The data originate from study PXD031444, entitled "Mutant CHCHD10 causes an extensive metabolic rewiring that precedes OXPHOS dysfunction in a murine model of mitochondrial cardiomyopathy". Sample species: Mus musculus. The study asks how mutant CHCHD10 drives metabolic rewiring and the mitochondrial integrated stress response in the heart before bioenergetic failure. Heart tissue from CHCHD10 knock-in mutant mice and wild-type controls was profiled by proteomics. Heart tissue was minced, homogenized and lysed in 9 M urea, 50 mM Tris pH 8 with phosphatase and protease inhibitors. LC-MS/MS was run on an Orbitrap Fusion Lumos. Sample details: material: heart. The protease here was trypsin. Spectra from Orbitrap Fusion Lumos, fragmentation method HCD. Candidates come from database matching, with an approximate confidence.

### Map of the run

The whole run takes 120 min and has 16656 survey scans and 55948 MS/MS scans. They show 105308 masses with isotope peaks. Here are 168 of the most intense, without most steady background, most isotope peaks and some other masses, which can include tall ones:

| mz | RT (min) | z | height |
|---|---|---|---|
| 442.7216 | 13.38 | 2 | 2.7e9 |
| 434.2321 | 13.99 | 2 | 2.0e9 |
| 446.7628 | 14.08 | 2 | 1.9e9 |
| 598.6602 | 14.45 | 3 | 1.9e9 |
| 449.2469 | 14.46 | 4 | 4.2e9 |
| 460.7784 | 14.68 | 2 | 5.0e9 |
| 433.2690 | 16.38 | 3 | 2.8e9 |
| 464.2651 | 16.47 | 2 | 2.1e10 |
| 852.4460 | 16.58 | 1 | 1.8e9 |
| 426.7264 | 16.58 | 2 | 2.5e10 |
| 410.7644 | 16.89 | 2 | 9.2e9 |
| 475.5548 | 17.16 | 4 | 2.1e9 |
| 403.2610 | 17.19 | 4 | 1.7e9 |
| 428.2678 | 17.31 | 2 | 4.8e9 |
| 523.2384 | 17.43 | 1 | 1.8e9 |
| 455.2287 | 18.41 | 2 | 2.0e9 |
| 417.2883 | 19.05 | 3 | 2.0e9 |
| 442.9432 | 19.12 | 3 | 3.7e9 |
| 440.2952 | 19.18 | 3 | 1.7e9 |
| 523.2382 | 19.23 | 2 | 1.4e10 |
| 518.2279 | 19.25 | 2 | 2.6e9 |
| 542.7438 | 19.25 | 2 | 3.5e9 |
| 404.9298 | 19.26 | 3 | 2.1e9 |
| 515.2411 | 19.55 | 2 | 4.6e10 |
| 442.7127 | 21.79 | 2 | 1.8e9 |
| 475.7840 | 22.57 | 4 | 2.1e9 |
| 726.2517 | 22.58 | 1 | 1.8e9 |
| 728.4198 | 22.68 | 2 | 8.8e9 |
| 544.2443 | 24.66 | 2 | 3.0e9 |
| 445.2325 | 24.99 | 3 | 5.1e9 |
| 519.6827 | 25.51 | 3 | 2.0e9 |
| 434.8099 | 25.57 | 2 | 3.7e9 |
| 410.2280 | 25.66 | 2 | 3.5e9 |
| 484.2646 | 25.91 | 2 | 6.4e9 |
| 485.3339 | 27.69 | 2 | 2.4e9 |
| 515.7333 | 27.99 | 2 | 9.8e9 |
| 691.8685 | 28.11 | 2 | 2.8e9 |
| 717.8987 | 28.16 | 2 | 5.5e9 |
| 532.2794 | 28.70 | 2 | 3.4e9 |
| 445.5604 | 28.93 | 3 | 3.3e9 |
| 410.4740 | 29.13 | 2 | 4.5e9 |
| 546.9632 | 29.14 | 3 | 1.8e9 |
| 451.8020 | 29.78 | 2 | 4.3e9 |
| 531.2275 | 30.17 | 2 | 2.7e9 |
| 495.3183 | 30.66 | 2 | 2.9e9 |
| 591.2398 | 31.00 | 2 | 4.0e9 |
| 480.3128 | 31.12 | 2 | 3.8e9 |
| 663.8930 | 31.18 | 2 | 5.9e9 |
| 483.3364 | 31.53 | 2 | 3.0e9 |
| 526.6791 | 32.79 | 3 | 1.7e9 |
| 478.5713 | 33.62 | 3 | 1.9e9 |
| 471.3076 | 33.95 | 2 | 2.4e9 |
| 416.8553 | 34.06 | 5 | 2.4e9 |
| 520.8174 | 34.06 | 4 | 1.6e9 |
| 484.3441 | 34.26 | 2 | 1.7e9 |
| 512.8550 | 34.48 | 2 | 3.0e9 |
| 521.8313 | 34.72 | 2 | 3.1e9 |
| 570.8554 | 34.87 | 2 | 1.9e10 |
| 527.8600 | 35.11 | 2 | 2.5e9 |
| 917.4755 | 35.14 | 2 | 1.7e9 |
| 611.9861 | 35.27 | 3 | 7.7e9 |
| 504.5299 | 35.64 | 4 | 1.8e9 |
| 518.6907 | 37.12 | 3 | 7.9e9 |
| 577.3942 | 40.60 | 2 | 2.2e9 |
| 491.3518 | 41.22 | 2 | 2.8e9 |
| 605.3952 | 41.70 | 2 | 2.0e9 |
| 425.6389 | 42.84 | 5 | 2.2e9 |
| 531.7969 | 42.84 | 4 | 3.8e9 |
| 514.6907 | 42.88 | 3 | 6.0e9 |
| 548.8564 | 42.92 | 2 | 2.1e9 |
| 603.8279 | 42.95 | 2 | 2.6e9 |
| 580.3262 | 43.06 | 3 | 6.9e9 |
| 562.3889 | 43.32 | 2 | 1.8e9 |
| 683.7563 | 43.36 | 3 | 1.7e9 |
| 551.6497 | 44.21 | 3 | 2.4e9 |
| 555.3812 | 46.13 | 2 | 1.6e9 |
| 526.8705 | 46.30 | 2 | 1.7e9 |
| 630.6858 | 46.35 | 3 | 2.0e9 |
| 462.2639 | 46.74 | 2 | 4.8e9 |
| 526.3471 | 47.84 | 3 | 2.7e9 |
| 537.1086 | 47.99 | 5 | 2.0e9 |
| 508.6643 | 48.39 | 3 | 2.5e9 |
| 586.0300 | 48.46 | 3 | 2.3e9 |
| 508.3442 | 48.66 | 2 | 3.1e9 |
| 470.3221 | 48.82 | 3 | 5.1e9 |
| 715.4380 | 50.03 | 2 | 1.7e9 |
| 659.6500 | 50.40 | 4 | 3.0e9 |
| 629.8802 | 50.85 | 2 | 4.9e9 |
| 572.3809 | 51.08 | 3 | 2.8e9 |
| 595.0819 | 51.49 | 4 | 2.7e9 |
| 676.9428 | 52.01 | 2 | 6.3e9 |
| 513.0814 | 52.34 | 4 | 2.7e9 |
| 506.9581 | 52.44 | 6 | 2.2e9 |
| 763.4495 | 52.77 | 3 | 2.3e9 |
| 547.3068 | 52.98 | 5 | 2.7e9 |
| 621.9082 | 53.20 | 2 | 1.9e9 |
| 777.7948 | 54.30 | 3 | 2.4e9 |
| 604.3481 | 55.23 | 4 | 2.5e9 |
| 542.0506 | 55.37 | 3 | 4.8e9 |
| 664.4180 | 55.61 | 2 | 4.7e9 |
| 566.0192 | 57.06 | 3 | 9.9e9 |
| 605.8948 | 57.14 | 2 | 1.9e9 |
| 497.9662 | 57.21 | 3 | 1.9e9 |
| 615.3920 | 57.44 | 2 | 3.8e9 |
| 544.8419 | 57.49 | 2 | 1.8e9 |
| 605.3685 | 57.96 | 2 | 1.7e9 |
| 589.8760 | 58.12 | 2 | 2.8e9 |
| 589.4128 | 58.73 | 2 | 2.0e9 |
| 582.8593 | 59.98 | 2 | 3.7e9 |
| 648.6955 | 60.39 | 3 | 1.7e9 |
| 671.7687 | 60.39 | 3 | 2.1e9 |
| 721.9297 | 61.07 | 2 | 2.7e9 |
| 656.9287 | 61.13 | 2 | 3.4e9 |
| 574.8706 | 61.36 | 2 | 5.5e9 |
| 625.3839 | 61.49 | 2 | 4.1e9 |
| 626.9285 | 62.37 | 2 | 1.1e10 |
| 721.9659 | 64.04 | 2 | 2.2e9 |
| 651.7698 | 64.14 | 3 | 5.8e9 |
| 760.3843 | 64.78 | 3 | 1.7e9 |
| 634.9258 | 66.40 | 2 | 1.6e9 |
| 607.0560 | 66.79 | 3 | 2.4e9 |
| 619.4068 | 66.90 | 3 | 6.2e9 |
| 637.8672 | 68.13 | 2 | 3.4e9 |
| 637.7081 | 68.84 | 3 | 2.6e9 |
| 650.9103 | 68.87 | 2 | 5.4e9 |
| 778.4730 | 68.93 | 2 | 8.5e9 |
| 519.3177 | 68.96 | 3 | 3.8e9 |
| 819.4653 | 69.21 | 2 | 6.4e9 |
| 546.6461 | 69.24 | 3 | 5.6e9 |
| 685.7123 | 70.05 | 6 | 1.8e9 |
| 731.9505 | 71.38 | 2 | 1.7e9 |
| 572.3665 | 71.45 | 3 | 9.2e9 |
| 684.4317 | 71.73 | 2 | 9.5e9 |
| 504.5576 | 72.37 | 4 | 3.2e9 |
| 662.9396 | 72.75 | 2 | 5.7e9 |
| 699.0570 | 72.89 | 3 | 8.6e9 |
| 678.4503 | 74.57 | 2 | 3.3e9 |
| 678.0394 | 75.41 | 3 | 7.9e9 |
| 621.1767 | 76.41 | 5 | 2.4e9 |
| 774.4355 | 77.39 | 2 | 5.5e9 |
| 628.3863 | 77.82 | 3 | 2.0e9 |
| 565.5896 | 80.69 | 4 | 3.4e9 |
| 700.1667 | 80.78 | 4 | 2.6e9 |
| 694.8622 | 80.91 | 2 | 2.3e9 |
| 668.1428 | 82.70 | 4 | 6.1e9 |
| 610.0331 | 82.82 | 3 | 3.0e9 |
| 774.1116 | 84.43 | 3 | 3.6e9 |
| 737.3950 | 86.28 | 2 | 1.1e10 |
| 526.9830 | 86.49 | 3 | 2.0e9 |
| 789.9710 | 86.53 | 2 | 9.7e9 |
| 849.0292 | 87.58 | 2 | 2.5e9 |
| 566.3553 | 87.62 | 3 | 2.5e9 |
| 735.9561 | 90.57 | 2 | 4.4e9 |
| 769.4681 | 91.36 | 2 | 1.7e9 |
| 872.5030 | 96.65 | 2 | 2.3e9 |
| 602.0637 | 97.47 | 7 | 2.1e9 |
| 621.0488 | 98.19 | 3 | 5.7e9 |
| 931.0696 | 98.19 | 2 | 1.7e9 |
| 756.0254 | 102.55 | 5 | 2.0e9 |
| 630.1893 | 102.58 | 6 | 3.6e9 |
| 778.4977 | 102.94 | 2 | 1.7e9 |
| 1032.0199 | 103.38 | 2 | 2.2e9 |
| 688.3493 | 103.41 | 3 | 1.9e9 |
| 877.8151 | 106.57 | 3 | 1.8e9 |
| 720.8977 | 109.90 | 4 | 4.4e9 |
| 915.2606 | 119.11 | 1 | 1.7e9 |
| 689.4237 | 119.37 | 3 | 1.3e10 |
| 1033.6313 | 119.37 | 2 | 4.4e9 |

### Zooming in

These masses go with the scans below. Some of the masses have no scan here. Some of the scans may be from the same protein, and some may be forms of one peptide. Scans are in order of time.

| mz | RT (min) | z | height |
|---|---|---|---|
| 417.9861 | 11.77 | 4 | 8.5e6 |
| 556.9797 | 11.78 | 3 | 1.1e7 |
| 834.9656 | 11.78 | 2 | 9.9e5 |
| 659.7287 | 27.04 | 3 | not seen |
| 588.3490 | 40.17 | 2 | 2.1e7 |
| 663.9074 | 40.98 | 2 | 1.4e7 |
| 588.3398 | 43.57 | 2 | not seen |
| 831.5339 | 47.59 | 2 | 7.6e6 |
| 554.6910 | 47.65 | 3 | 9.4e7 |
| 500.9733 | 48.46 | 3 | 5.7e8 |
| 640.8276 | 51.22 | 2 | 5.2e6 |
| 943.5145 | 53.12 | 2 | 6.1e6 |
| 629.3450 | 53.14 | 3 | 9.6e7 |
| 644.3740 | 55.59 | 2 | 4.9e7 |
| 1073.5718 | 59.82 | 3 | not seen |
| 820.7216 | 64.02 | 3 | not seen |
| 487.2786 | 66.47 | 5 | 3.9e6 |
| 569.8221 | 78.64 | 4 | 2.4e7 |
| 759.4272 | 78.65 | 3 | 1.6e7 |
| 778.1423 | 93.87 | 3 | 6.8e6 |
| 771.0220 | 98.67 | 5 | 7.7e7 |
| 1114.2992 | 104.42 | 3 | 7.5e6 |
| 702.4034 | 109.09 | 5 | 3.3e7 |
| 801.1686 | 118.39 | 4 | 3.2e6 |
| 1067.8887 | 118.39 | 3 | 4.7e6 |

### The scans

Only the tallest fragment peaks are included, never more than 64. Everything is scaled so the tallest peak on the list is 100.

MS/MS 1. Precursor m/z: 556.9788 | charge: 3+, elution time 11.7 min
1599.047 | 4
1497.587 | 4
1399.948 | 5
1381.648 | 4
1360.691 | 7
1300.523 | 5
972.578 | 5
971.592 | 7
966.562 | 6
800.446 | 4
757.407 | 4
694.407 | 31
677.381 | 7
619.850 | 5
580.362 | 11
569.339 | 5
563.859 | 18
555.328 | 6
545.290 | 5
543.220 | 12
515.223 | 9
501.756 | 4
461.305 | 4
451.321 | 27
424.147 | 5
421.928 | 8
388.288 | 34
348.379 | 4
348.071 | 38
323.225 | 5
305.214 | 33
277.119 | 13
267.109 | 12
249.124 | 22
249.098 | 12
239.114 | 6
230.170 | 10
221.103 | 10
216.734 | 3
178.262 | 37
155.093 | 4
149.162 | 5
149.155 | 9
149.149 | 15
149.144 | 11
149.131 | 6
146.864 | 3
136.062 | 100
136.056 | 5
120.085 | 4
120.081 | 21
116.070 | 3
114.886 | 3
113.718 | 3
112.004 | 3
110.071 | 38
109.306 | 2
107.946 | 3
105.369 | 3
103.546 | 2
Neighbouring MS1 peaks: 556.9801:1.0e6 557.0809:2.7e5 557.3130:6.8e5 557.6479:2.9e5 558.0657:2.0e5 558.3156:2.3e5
Peptide call: FEEHK[TMTpro]NEK[TMTpro] (confidence 99%)
Fragment assignments: 110.071 imm H, 120.081 imm F, 249.124 a2, 277.119 b2, 305.214 cleaved tag, 421.928 y5 3+, 451.321 y1, 515.223 a4, 543.220 b4, 545.290 b6 2+, 563.859 y4 2+, 580.362 y2, 677.381 y3-NH3, 694.407 y3

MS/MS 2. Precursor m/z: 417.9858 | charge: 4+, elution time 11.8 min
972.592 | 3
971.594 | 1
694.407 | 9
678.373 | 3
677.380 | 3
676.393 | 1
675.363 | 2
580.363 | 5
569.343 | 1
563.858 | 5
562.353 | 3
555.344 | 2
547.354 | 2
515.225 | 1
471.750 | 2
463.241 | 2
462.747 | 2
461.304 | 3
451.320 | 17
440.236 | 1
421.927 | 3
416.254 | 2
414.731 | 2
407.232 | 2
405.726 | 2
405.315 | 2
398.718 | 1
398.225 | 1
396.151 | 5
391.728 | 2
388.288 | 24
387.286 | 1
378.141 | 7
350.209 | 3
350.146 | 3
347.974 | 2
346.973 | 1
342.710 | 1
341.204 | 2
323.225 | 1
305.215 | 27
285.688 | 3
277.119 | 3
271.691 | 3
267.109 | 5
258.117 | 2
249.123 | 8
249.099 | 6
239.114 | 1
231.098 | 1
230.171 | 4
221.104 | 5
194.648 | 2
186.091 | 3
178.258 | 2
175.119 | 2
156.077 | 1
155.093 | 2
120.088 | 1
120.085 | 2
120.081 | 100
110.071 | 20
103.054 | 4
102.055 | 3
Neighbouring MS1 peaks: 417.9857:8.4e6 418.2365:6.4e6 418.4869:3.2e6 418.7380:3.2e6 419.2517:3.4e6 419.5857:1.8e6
Same neutral mass as scan 1, at another charge and at about the same time. Shared peaks include that scan's b2, y1, y2, y3, y4 2+ and y5 3+.
Peptide call: FEEHK[TMTpro]NEK[TMTpro] (confidence 99%)
Fragment assignments: 102.055 imm E, 110.071 imm H, 120.081 imm F, 239.114 EH-CO internal, 249.099 EH-H2O internal, 249.123 a2, 267.109 EH internal, 277.119 b2, 305.215 cleaved tag, 378.141 EEH-H2O internal, 396.151 EEH internal, 421.927 y5 3+, 451.320 y1, 547.354 K[TMTpro]N internal, 555.344 y4-NH3 2+, 562.353 y2-H2O, 563.858 y4 2+, 580.363 y2, 676.393 y3-H2O, 677.380 y3-NH3, 694.407 y3

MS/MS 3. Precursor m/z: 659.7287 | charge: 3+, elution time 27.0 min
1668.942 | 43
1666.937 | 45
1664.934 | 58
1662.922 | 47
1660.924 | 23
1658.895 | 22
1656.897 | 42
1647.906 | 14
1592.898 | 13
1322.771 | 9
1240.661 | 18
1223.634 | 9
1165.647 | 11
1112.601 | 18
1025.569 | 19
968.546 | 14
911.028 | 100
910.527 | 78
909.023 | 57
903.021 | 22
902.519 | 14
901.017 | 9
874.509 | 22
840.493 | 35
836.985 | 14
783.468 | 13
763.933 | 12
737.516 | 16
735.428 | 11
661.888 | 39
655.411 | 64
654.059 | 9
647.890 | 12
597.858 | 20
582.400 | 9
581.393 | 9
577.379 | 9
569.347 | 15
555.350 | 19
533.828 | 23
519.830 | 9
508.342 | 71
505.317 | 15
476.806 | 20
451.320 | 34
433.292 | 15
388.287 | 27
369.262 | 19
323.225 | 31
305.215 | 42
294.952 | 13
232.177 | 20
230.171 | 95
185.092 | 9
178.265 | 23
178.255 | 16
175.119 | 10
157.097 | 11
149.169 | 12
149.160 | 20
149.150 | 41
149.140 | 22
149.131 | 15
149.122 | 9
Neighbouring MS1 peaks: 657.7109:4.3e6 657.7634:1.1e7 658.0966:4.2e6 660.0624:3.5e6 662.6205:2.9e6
Peptide call: [TMTpro]-K[TMTpro]QSGGAGQFGK[TMTpro] (confidence 99%)
Fragment assignments: 305.215 cleaved tag, 369.262 b1 2+, 433.292 b2 2+, 451.320 y1, 476.806 b3 2+, 505.317 b4 2+, 508.342 y2, 533.828 b5 2+, 569.347 b6 2+, 597.858 b7 2+, 654.059 parent-NH3 3+, 655.411 y3, 661.888 b8 2+, 735.428 b9 2+, 737.516 b1, 763.933 b10 2+, 783.468 y4, 840.493 y5, 968.546 y7, 1025.569 y8, 1112.601 y9, 1223.634 y10-NH3, 1240.661 y10, 1322.771 b8

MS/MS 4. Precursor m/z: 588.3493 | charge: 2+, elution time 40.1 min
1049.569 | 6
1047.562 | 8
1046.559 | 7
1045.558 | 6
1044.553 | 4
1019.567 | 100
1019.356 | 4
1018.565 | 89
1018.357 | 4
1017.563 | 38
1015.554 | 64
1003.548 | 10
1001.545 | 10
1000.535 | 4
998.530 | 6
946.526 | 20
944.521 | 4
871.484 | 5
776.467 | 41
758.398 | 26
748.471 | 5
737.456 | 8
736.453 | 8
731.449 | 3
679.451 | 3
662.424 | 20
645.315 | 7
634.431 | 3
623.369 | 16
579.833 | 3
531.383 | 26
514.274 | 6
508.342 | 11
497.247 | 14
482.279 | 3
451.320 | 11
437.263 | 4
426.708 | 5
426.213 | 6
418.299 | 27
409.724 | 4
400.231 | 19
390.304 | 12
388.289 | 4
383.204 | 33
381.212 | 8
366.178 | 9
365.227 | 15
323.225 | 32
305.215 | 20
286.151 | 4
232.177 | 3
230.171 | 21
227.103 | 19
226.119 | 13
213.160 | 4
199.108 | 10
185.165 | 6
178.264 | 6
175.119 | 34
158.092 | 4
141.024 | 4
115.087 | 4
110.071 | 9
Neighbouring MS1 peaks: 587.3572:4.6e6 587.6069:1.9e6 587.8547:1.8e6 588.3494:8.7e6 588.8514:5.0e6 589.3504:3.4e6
Peptide call: [TMTpro]-ILMNPQR (confidence 99%)
Fragment assignments: 158.092 y1-NH3, 175.119 y1, 286.151 y2-NH3, 305.215 cleaved tag, 383.204 y3-NH3, 390.304 a1, 400.231 y3, 418.299 b1, 497.247 y4-NH3, 514.274 y4, 531.383 b2, 579.833 parent-NH3 2+, 634.431 a3, 645.315 y5, 662.424 b3, 748.471 a4, 758.398 y6, 776.467 b4

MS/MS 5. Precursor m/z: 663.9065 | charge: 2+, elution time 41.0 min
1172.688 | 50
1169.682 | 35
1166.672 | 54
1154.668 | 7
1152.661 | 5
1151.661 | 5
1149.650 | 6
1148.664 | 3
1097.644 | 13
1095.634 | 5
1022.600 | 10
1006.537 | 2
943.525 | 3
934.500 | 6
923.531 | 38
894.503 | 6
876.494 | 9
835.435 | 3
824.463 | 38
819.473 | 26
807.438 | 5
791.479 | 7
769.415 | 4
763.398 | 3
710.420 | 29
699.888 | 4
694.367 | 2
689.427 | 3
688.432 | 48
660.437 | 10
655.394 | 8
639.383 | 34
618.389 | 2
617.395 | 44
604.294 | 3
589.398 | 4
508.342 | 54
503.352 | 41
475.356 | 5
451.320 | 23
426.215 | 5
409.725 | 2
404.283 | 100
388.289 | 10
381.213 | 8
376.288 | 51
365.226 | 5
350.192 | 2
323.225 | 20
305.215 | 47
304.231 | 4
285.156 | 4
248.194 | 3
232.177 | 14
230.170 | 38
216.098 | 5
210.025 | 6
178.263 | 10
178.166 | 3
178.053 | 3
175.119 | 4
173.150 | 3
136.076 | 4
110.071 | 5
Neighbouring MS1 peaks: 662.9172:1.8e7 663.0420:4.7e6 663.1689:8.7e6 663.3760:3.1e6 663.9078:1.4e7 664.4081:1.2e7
Peptide call: [TMTpro]-VVNAMGK[TMTpro] (confidence 99%)
Fragment assignments: 285.156 VNA internal, 305.215 cleaved tag, 376.288 a1, 404.283 b1, 451.320 y1, 475.356 a2, 503.352 b2, 508.342 y2, 589.398 a3, 617.395 b3, 639.383 y3, 655.394 parent-NH3 2+, 660.437 a4, 688.432 b4, 710.420 y4, 791.479 a5, 807.438 y5-NH3, 819.473 b5, 824.463 y5, 876.494 b6, 923.531 y6

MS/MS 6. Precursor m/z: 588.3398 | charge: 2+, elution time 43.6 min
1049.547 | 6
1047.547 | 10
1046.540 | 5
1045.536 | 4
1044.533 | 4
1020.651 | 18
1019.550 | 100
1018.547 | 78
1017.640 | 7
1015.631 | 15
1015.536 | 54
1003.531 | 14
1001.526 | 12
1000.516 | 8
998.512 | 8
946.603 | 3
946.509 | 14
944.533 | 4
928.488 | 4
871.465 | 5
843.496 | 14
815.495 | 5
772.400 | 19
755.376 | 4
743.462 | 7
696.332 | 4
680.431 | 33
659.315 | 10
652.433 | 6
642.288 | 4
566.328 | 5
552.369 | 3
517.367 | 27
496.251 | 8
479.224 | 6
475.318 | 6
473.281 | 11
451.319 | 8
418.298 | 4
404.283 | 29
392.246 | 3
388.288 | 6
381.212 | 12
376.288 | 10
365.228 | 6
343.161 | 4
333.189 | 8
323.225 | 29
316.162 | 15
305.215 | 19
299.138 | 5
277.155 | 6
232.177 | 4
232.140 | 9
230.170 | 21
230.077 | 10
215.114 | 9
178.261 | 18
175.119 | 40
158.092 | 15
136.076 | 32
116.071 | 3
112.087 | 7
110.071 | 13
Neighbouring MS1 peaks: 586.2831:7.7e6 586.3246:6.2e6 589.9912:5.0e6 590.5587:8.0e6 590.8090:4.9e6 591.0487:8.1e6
Peptide call: [TMTpro]-VLYYTGR (confidence 99%)
Fragment assignments: 112.087 imm R-NH3, 136.076 imm Y, 158.092 y1-NH3, 175.119 y1, 215.114 y2-NH3, 232.140 y2, 305.215 cleaved tag, 316.162 y3-NH3, 333.189 y3, 376.288 a1, 404.283 b1, 479.224 y4-NH3, 496.251 y4, 517.367 b2, 642.288 y5-NH3, 652.433 a3, 659.315 y5, 680.431 b3, 755.376 y6-NH3, 772.400 y6, 815.495 a4, 843.496 b4

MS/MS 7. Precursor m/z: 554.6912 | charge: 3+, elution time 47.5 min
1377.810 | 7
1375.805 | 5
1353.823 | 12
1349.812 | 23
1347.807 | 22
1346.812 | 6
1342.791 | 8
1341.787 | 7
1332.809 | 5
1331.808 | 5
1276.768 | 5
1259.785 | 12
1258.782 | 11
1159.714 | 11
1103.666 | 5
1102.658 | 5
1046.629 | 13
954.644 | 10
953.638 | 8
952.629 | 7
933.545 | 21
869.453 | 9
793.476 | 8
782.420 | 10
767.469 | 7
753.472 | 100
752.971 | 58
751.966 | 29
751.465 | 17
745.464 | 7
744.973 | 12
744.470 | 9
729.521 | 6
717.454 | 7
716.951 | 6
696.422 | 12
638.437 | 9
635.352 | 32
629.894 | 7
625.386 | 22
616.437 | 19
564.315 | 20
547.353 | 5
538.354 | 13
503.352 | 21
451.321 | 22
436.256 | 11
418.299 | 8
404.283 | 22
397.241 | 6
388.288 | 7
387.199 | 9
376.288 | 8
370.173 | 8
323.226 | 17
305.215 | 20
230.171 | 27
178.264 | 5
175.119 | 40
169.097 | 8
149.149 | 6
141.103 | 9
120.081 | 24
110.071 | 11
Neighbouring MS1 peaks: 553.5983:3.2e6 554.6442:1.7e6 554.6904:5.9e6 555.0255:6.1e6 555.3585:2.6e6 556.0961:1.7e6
Peptide call: [TMTpro]-VVLIGGK[TMTpro]PDR (confidence 99%)
Fragment assignments: 175.119 y1, 305.215 cleaved tag, 370.173 y3-NH3, 376.288 a1, 387.199 y3, 404.283 b1, 503.352 b2, 547.353 GGK[TMTpro] internal, 616.437 b3, 629.894 y9 2+, 638.437 b7 2+, 729.521 b4, 744.470 b9 2+, 744.973 b9 2+ isotope, 933.545 y6, 1046.629 y7, 1159.714 y8, 1258.782 y9, 1259.785 y9 isotope

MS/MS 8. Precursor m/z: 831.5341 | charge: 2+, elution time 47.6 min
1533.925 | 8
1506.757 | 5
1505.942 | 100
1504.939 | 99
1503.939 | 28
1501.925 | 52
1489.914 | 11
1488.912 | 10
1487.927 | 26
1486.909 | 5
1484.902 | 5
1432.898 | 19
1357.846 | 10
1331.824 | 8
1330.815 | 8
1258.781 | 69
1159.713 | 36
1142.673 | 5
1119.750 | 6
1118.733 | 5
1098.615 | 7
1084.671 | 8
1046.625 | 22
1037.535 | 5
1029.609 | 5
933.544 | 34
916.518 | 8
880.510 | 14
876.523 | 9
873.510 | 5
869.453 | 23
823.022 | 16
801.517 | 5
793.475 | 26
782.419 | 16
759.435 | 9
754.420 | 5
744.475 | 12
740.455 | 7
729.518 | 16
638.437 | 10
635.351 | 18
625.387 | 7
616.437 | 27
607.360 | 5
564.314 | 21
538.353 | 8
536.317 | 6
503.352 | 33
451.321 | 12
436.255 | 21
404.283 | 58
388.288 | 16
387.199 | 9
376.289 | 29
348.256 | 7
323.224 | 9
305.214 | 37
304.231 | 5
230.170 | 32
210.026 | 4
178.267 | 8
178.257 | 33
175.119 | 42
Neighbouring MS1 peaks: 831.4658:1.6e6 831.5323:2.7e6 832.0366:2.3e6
The same neutral mass as scan 7, in a different charge state and at about the same time. The peaks in common include scan 7's b7 2+, b9 2+, y1, y3, y6, y7, y8 and y9.
Peptide call: [TMTpro]-VVLIGGK[TMTpro]PDR (confidence 99%)
Fragment assignments: 175.119 y1, 305.214 cleaved tag, 376.289 a1, 387.199 y3, 404.283 b1, 503.352 b2, 616.437 b3, 638.437 b7 2+, 729.518 b4, 744.475 b9 2+, 823.022 parent-NH3 2+, 876.523 y5, 916.518 y6-NH3, 933.544 y6, 1029.609 y7-NH3, 1046.625 y7, 1159.713 y8, 1258.781 y9
Further peaks fit a co-eluting peptide: [TMTpro]-MQAFSPASSK[TMTpro]/2 at m/z 831.46, with 451.321 y1, 538.353 y2, 564.314 b2, 625.387 y3, 635.351 b3, 782.419 b4, 793.475 y5, 869.453 b5, 880.510 y6, 1037.535 b7, 1098.615 y8

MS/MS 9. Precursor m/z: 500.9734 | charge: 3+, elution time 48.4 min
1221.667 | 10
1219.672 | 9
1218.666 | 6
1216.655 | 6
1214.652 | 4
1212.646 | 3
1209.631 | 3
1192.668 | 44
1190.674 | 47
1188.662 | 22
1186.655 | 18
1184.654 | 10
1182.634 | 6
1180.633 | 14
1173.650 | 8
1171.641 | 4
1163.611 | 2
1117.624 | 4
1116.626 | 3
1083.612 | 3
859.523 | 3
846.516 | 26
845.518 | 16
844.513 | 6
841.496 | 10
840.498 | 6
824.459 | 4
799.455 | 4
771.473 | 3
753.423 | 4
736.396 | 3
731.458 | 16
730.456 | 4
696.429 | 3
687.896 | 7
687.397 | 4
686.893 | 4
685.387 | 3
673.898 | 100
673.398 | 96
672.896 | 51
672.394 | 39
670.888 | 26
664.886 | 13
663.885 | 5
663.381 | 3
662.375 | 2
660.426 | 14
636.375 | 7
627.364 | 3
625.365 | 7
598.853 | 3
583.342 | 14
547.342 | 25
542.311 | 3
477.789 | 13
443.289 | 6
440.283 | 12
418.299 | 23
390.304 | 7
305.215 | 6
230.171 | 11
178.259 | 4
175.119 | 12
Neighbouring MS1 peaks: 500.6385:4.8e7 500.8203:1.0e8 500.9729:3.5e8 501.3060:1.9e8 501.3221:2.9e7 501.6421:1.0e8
Peptide call: [TMTpro]-IELSK[TMTpro]M[Oxidation]R (confidence 90%)
Fragment assignments: 175.119 y1, 305.215 cleaved tag, 390.304 a1, 418.299 b1, 477.789 y5 2+, 542.311 y6 2+, 547.342 b2, 660.426 b3, 824.459 y4-NH3, 841.496 y4, 1083.612 y6

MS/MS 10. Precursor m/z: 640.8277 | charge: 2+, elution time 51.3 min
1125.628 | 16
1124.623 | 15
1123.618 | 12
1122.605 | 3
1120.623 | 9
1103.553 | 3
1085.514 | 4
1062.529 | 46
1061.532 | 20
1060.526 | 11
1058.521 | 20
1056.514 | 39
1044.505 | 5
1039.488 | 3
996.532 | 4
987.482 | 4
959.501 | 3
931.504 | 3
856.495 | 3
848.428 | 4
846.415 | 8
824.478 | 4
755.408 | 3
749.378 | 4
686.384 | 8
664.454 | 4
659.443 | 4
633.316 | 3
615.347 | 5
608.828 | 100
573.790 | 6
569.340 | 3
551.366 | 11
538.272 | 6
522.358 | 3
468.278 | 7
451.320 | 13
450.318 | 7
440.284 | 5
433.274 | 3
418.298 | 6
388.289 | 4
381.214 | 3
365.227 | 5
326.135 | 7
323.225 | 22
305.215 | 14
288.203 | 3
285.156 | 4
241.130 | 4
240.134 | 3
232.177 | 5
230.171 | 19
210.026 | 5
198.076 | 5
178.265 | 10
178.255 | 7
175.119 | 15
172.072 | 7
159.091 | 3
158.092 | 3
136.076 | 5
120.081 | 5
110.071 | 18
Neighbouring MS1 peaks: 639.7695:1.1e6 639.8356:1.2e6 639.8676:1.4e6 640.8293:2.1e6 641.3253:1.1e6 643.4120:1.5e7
Peptide call: [TMTpro]-YFAC[Carbamidomethyl]LM[Oxidation]R (confidence 90%)
Fragment assignments: 120.081 imm F, 136.076 imm Y, 158.092 y1-NH3, 175.119 y1, 305.215 cleaved tag, 440.284 a1, 468.278 b1, 608.828 parent-CH4SO 2+, 615.347 b2, 686.384 b3, 749.378 y6-CH4SO, 846.415 b4, 931.504 a5, 959.501 b5

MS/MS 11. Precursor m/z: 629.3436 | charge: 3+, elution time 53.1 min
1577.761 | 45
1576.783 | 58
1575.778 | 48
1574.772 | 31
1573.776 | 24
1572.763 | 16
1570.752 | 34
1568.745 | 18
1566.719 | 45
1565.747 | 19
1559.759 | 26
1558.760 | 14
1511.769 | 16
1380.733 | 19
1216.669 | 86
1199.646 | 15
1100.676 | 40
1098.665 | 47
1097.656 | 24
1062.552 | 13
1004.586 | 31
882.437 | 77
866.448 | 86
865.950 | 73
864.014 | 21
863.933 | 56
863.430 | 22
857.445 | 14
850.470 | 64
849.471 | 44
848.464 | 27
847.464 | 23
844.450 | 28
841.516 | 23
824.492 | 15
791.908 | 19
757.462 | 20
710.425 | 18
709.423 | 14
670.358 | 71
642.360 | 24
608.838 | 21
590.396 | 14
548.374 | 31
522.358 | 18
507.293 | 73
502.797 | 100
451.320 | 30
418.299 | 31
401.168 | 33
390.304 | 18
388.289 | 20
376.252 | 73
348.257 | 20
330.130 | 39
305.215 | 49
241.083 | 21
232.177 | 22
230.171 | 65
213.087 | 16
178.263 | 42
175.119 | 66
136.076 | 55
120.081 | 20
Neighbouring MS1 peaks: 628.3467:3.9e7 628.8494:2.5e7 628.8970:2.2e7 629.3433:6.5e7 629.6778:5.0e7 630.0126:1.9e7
Peptide call: [TMTpro]-AMYPDYFSK[TMTpro]R (confidence 99%)
Fragment assignments: 120.081 imm F, 136.076 imm Y, 175.119 y1, 305.215 cleaved tag, 348.257 a1, 376.252 b1, 502.797 y5 2+, 507.293 b2, 590.396 y2-NH3, 608.838 y7 2+, 642.360 a3, 670.358 b3, 824.492 y4-NH3, 841.516 y4, 882.437 b5, 1004.586 y5, 1199.646 y7-NH3, 1216.669 y7

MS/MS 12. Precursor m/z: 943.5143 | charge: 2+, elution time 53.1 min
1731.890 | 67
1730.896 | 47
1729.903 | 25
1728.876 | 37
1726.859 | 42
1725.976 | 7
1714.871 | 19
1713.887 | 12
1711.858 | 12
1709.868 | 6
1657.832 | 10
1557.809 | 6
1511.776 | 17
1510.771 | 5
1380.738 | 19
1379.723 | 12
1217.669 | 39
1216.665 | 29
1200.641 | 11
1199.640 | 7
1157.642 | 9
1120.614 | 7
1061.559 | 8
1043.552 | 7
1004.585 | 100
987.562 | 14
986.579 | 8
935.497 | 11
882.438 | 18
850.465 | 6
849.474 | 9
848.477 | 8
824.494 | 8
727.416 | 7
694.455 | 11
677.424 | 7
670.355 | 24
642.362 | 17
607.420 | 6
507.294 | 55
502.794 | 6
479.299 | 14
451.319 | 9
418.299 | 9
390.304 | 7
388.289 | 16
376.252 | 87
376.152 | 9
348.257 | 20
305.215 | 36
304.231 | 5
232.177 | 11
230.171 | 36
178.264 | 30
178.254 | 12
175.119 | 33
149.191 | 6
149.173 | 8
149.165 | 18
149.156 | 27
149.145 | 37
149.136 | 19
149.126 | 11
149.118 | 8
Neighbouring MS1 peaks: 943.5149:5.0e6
Same neutral mass as scan 11, in a different charge state and at about the same time. The peaks in common include that scan's b1, b2, b3, b5, y1, y5, y5 2+ and y7.
Peptide call: [TMTpro]-AMYPDYFSK[TMTpro]R (confidence 99%)
Fragment assignments: 175.119 y1, 305.215 cleaved tag, 348.257 a1, 376.152 YPD internal, 376.252 b1, 479.299 a2, 502.794 y5 2+, 507.294 b2, 607.420 y2, 642.362 a3, 670.355 b3, 677.424 y3-NH3, 694.455 y3, 824.494 y4-NH3, 882.438 b5, 986.579 y5-H2O, 987.562 y5-NH3, 1004.585 y5, 1199.640 y7-NH3, 1216.665 y7, 1217.669 y7 isotope, 1379.723 y8, 1380.738 y8 isotope, 1510.771 y9

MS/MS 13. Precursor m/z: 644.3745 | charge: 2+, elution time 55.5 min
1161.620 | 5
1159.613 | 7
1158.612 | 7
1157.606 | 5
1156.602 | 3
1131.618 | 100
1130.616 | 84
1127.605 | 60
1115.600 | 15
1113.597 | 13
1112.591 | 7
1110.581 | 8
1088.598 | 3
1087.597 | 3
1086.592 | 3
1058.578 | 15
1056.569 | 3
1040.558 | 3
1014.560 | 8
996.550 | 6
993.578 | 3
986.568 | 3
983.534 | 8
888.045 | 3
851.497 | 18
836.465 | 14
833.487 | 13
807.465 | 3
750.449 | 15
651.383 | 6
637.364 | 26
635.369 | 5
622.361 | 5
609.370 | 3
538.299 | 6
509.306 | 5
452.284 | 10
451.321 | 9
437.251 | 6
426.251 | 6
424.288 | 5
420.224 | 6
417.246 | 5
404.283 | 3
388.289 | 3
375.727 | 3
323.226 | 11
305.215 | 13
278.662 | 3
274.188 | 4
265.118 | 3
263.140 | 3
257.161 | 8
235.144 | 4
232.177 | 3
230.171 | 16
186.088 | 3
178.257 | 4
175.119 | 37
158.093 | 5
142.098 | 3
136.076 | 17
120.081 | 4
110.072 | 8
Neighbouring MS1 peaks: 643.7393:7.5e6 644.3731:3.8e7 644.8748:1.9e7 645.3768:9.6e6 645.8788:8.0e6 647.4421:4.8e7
Peptide call: [TMTpro]-FGQLTYVR (confidence 99%)
Fragment assignments: 120.081 imm F, 136.076 imm Y, 158.093 y1-NH3, 175.119 y1, 257.161 y2-NH3, 274.188 y2, 305.215 cleaved tag, 420.224 y3-NH3, 424.288 a1, 437.251 y3, 452.284 b1, 509.306 b2, 538.299 y4, 609.370 a3, 635.369 parent-H2O 2+, 637.364 b3, 651.383 y5, 750.449 b4, 833.487 b5-H2O, 836.465 y7, 851.497 b5, 986.568 a6, 996.550 b6-H2O, 1014.560 b6

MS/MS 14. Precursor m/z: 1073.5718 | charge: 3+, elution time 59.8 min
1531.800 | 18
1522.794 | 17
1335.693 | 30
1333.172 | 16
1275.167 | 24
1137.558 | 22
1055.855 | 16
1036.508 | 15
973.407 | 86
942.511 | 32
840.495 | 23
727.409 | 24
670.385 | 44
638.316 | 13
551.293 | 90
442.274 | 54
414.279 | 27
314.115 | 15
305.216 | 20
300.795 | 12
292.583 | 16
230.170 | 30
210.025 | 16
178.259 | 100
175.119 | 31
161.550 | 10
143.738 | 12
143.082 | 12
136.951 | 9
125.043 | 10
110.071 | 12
Peptide call: [TMTpro]-HLDGIEHTK[TMTpro]EDVVTEQIDFSAAR (confidence 90%)
Fragment assignments: 110.071 imm H, 143.082 AA internal, 175.119 y1, 305.216 cleaved tag, 414.279 a1, 442.274 b1, 551.293 y5, 670.385 b3, 727.409 b4, 840.495 b5, 942.511 b11 2+, 1036.508 y9, 1137.558 y10, 1275.167 y20 2+, 1335.693 y12, 1522.794 b22 2+

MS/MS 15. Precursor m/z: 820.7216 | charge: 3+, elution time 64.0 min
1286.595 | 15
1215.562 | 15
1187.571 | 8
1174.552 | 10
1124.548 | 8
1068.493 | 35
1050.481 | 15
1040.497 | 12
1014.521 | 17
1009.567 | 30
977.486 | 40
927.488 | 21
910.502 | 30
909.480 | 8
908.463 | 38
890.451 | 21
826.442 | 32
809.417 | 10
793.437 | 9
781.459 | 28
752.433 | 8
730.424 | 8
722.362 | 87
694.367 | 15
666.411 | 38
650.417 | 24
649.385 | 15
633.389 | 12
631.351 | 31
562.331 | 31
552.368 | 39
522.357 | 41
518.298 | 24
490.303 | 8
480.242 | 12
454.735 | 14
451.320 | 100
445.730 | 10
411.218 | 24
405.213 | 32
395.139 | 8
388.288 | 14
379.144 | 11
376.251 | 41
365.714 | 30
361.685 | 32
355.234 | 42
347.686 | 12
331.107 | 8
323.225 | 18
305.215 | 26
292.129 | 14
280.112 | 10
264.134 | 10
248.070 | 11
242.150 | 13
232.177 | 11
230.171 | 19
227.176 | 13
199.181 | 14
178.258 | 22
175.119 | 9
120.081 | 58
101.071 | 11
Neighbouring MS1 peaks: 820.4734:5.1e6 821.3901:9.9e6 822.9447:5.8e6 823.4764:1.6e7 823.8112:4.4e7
Peptide call: [TMTpro]-AWC[Carbamidomethyl]VSC[Carbamidomethyl]FAC[Carbamidomethyl]STC[Carbamidomethyl]NTK[TMTpro] (confidence 99%)
Fragment assignments: 120.081 imm F, 248.070 SC[Carbamidomethyl] internal, 305.215 cleaved tag, 376.251 b1, 379.144 C[Carbamidomethyl]FA internal, 395.139 SC[Carbamidomethyl]F internal, 405.213 y4-NH3 2+, 451.320 y1, 552.368 y2, 562.331 b2, 649.385 y3-NH3, 666.411 y3, 694.367 a3, 722.362 b3, 809.417 y4-NH3, 826.442 y4, 890.451 b5-H2O, 908.463 b5, 909.480 y5-H2O, 927.488 y5, 1014.521 y6, 1040.497 a6, 1050.481 b6-H2O, 1068.493 b6, 1174.552 y7, 1187.571 a7, 1215.562 b7, 1286.595 b8

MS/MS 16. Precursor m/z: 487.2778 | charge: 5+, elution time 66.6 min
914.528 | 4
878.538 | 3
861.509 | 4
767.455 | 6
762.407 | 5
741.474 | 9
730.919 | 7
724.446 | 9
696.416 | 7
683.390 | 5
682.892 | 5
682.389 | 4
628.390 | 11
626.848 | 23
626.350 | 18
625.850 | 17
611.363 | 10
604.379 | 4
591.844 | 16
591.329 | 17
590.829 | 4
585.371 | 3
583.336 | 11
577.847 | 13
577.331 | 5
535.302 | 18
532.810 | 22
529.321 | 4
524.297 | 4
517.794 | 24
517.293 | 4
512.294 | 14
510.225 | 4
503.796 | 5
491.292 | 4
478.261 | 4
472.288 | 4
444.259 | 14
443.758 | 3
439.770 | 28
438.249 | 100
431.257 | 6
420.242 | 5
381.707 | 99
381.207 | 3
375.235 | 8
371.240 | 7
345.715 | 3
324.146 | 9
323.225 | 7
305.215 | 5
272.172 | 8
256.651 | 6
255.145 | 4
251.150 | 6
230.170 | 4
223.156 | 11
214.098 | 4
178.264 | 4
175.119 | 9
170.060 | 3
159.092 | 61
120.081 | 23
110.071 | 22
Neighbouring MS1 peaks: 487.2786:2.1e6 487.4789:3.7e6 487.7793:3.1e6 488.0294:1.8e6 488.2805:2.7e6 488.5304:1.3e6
Peptide call: [TMTpro]-REGDLPPLWWHIVTRPR (confidence 99%)
Fragment assignments: 110.071 imm H, 159.092 imm W, 175.119 y1, 223.156 HI-CO internal, 251.150 HI internal, 255.145 y2-NH3, 256.651 y4-NH3 2+, 272.172 y2, 305.215 cleaved tag, 324.146 WH internal, 371.240 y6 2+, 381.707 b4 2+, 431.257 y7-NH3 2+, 438.249 b5 2+, 439.770 y7 2+, 478.261 b6-NH3 2+, 510.225 WWH internal, 512.294 y4-NH3, 524.297 y8-NH3 2+, 529.321 y4, 532.810 y8 2+, 535.302 b7 2+, 583.336 b8-NH3 2+, 591.844 b8 2+, 611.363 y5-NH3, 625.850 y9 2+, 626.350 y9 2+ isotope, 626.848 y9 2+ 2nd isotope, 628.390 y5, 682.389 y10 2+, 682.892 y10 2+ isotope, 683.390 y10 2+ 2nd isotope, 724.446 y6-NH3, 730.919 y11 2+, 741.474 y6, 762.407 b4, 861.509 y7-NH3, 878.538 y7

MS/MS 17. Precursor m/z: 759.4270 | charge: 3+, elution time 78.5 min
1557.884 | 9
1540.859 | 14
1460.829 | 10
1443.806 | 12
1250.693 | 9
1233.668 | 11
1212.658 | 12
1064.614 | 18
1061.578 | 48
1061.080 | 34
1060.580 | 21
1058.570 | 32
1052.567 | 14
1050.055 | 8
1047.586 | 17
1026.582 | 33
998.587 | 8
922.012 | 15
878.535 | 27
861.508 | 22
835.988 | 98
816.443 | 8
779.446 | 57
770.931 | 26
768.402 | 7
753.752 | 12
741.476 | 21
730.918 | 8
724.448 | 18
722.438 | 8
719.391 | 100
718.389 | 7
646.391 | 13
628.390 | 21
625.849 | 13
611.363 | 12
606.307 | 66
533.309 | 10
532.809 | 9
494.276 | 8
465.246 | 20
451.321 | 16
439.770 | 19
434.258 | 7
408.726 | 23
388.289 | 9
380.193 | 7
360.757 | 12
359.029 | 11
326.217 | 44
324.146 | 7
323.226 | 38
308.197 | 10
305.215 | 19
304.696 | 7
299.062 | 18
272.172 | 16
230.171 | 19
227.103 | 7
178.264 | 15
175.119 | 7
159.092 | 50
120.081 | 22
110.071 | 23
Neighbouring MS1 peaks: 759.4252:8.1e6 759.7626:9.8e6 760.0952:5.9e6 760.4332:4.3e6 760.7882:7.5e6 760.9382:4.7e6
Against scan 16, this peptide measures about 156.09 Da lighter. Recurring here: that scan's y2, y5, y6, y7, y7 2+, y8 2+, y9 2+ and y11 2+. Moved by the same mass: that scan's b4 to 606.307 (b3 here).
Peptide call: [TMTpro]-EGDLPPLWWHIVTRPR (confidence 99%)
Fragment assignments: 110.071 imm H, 159.092 imm W, 175.119 y1, 272.172 y2, 305.215 cleaved tag, 308.197 LPP internal, 324.146 WH internal, 434.258 b1, 439.770 y7 2+, 494.276 PPLW internal, 532.809 y8 2+, 533.309 y8 2+ isotope, 606.307 b3, 611.363 y5-NH3, 625.849 y9 2+, 628.390 y5, 719.391 b4, 724.448 y6-NH3, 730.918 y11 2+, 741.476 y6, 753.752 parent-NH3 3+, 768.402 b10 2+, 770.931 y12-NH3 2+, 779.446 y12 2+, 816.443 b5, 835.988 y13 2+, 861.508 y7-NH3, 878.535 y7, 922.012 y15 2+, 998.587 a7, 1026.582 b7, 1047.586 y8-NH3, 1064.614 y8, 1212.658 b8, 1233.668 y9-NH3, 1250.693 y9, 1443.806 y11-NH3, 1460.829 y11, 1540.859 y12-NH3, 1557.884 y12

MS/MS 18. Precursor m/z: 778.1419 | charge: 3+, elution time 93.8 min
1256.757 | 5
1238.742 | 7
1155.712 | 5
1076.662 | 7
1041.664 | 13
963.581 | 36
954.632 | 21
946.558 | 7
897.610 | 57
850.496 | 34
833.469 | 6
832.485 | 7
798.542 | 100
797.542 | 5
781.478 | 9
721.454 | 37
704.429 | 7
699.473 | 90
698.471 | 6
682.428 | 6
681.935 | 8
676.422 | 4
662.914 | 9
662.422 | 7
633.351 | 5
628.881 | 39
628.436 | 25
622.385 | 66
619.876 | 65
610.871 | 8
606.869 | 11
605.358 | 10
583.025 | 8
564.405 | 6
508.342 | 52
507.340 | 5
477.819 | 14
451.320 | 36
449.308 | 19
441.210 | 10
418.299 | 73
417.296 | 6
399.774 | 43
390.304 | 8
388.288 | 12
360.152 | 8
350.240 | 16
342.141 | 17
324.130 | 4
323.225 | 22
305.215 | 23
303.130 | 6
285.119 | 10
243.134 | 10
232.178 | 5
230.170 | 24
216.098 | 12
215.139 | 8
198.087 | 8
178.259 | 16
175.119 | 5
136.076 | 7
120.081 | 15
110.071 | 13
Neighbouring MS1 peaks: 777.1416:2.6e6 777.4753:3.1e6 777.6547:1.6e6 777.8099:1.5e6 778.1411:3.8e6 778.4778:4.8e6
Peptide call: [TMTpro]-LPLAVVGSNTIIEVNGK[TMTpro] (confidence 99%)
Fragment assignments: 198.087 NT-H2O internal, 215.139 TI internal, 216.098 NT internal, 243.134 IE internal, 285.119 SNT-H2O internal, 303.130 SNT internal, 305.215 cleaved tag, 360.152 GSNT internal, 390.304 a1, 418.299 b1, 451.320 y1, 508.342 y2, 605.358 y3-NH3, 622.385 y3, 628.436 b3, 699.473 b4, 704.429 y4-NH3, 721.454 y4, 798.542 b5, 832.485 y5-H2O, 833.469 y5-NH3, 850.496 y5, 897.610 b6, 946.558 y6-NH3, 954.632 b7, 963.581 y6, 1041.664 b8, 1076.662 y7, 1155.712 b9, 1238.742 b10-H2O, 1256.757 b10

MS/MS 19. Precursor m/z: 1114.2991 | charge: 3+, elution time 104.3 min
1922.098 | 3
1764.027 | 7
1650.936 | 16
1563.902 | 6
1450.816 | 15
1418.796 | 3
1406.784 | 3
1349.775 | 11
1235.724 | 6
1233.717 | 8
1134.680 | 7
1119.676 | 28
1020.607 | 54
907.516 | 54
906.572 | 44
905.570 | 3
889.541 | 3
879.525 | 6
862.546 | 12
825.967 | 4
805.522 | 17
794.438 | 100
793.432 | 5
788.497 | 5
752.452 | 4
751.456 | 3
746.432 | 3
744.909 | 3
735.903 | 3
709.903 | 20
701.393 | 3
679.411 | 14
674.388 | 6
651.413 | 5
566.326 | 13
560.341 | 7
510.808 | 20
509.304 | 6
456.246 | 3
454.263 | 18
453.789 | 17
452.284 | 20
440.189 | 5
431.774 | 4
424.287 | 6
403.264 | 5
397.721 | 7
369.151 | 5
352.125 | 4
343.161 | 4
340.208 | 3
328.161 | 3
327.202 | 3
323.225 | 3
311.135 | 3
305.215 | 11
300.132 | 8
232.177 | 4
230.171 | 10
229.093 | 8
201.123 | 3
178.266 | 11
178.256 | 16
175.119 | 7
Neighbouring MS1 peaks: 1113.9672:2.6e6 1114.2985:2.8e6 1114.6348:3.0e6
Peptide call: unknown
Several fragments fit a peptide of similar m/z: [TMTpro]-FGGIDILVNNASAISLTNTLDTPTK[TMTpro]R/3 at m/z 1113.97, with 175.119 y1, 509.304 b2, 566.326 b3, 679.411 b4, 794.438 b5, 805.522 y4, 906.572 y5, 907.516 b6, 1020.607 b7, 1119.676 b8, 1134.680 y7, 1233.717 b9, 1235.724 y8, 1349.775 y9, 1418.796 b11, 1450.816 y10, 1563.902 y11, 1650.936 y12, 1764.027 y13, 1922.098 y15

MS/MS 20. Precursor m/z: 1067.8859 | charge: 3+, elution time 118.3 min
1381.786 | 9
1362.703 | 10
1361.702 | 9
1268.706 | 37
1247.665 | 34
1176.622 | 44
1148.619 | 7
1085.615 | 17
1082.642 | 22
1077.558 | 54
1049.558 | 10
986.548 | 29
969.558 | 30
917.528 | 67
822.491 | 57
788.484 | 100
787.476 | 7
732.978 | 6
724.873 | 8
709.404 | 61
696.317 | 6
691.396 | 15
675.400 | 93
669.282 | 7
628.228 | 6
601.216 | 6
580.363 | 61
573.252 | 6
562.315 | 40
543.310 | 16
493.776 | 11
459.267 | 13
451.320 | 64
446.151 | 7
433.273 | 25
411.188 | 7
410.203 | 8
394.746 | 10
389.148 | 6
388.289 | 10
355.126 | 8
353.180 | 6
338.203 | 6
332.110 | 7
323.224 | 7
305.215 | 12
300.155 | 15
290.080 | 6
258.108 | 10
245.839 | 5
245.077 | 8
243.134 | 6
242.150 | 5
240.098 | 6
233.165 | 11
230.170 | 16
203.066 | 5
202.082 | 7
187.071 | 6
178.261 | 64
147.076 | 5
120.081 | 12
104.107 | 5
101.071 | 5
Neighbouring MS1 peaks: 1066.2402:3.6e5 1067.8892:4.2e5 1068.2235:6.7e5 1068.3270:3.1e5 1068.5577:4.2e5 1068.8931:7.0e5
Peptide call: [TMTpro]-QELIEC[Carbamidomethyl]VANSDEQLGELFLEEK[TMTpro] (confidence 99%)
Fragment assignments: 101.071 imm Q, 120.081 imm F, 187.071 GE internal, 202.082 NS internal, 203.066 SD internal, 240.098 EQ-H2O internal, 242.150 QL internal, 243.134 EL internal, 245.077 DE internal, 258.108 EQ internal, 290.080 EC[Carbamidomethyl] internal, 300.155 LGE internal, 305.215 cleaved tag, 332.110 SDE internal, 389.148 EC[Carbamidomethyl]V internal, 433.273 b1, 446.151 NSDE internal, 451.320 y1, 562.315 b2, 580.363 y2, 675.400 b3, 691.396 y9 2+, 709.404 y3, 788.484 b4, 822.491 y4, 917.528 b5, 969.558 y5, 1049.558 a6, 1077.558 b6, 1082.642 y6, 1176.622 b7, 1247.665 b8, 1268.706 y8, 1361.702 b9, 1362.703 b9 isotope, 1381.786 y9

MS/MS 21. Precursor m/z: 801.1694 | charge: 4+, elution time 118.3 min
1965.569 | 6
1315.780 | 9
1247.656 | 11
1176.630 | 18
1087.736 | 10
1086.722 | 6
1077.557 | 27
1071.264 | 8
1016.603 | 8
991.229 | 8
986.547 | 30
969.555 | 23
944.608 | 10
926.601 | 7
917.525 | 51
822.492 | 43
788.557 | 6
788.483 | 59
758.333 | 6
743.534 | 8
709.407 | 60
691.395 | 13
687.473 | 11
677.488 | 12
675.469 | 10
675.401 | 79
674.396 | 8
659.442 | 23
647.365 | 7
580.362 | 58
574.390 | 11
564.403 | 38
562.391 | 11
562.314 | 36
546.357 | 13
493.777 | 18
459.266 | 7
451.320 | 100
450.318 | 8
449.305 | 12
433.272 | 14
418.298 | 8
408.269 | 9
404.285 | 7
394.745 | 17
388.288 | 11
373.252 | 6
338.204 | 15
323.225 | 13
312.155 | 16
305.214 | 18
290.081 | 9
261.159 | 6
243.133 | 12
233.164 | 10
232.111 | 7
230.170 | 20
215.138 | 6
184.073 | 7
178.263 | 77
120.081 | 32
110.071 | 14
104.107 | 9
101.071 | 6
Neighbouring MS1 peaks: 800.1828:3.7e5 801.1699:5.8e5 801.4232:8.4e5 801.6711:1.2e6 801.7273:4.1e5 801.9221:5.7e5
Same neutral mass as scan 20, at another charge and at about the same time. The peaks in common include scan 20's b7, b8, y1, y2, y3, y4, y5 and y9 2+.
Peptide call: [TMTpro]-QELIEC[Carbamidomethyl]VANSDEQLGELFLEEK[TMTpro] (confidence 99%)
Fragment assignments: 101.071 imm Q, 120.081 imm F, 215.138 EL-CO internal, 233.164 LF-CO internal, 243.133 EL internal, 261.159 LF internal, 290.081 EC[Carbamidomethyl] internal, 305.214 cleaved tag, 433.272 b1, 451.320 y1, 562.314 b2, 580.362 y2, 675.401 b3, 691.395 y9 2+, 709.407 y3, 788.483 b4, 822.492 y4, 917.525 b5, 969.555 y5, 1077.557 b6, 1176.630 b7, 1247.656 b8

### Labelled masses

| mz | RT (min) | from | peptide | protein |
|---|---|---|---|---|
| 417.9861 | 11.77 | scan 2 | FEEHK[TMTpro]NEK[TMTpro] | Ndufb9 |
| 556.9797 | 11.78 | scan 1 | FEEHK[TMTpro]NEK[TMTpro] | Ndufb9 |
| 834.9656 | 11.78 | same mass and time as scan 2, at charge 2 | FEEHK[TMTpro]NEK[TMTpro] | Ndufb9 |
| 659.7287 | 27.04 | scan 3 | [TMTpro]-K[TMTpro]QSGGAGQFGK[TMTpro] | Gfm1 |
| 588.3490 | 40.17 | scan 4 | [TMTpro]-ILMNPQR | Gfm1 |
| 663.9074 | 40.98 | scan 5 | [TMTpro]-VVNAMGK[TMTpro] | Lims1 |
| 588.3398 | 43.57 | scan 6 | [TMTpro]-VLYYTGR | Gfm1 |
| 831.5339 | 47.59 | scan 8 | [TMTpro]-VVLIGGK[TMTpro]PDR | Hnrnpk |
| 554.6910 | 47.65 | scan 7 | [TMTpro]-VVLIGGK[TMTpro]PDR | Hnrnpk |
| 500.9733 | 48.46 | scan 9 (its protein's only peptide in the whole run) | [TMTpro]-IELSK[TMTpro]M[Oxidation]R | Uncharacterized protein (Q8BHW4) (rests on one peptide) |
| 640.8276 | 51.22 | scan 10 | [TMTpro]-YFAC[Carbamidomethyl]LM[Oxidation]R | Ndufb9 |
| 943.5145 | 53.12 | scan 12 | [TMTpro]-AMYPDYFSK[TMTpro]R | Ndufb9 |
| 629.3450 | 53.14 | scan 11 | [TMTpro]-AMYPDYFSK[TMTpro]R | Ndufb9 |
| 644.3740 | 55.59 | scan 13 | [TMTpro]-FGQLTYVR | Gfm1 |
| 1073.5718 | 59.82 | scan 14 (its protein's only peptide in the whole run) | [TMTpro]-HLDGIEHTK[TMTpro]EDVVTEQIDFSAAR | Pakap (rests on one peptide) |
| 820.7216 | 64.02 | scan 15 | [TMTpro]-AWC[Carbamidomethyl]VSC[Carbamidomethyl]FAC[Carbamidomethyl]STC[Carbamidomethyl]NTK[TMTpro] | Lims1 |
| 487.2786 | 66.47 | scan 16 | [TMTpro]-REGDLPPLWWHIVTRPR | Ndufb9 |
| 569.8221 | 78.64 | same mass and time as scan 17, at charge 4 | [TMTpro]-EGDLPPLWWHIVTRPR | Ndufb9 |
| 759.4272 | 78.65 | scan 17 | [TMTpro]-EGDLPPLWWHIVTRPR | Ndufb9 |
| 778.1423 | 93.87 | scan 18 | [TMTpro]-LPLAVVGSNTIIEVNGK[TMTpro] | Septin7 |
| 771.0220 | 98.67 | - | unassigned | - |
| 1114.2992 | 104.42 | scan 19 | unassigned | - |
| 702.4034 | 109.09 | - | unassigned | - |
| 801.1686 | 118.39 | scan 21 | [TMTpro]-QELIEC[Carbamidomethyl]VANSDEQLGELFLEEK[TMTpro] | Gfm1 |
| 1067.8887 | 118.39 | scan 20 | [TMTpro]-QELIEC[Carbamidomethyl]VANSDEQLGELFLEEK[TMTpro] | Gfm1 |

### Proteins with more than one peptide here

- Scans 1, 2, 10, 11, 12, 16 and 17: 5 peptides of NADH dehydrogenase [ubiquinone] 1 beta subcomplex subunit 9 (Ndufb9, Q9CQJ8). These scans cover residues 39-45, 48-55, 113-122 and 159-175 of its 179 residues.
- Scans 3, 4, 6, 13, 20 and 21: 5 peptides of Elongation factor G, mitochondrial (Gfm1, Q8K0D5). These scans cover residues 67-73, 252-273, 341-347, 365-372 and 541-551 of its 751 residues.
- Scans 5 and 15: 2 peptides of LIM and senescent cell antigen-like-containing domain protein 1 (Lims1, Q99JW4). These scans cover residues 204-210 and 270-284 of its 325 residues.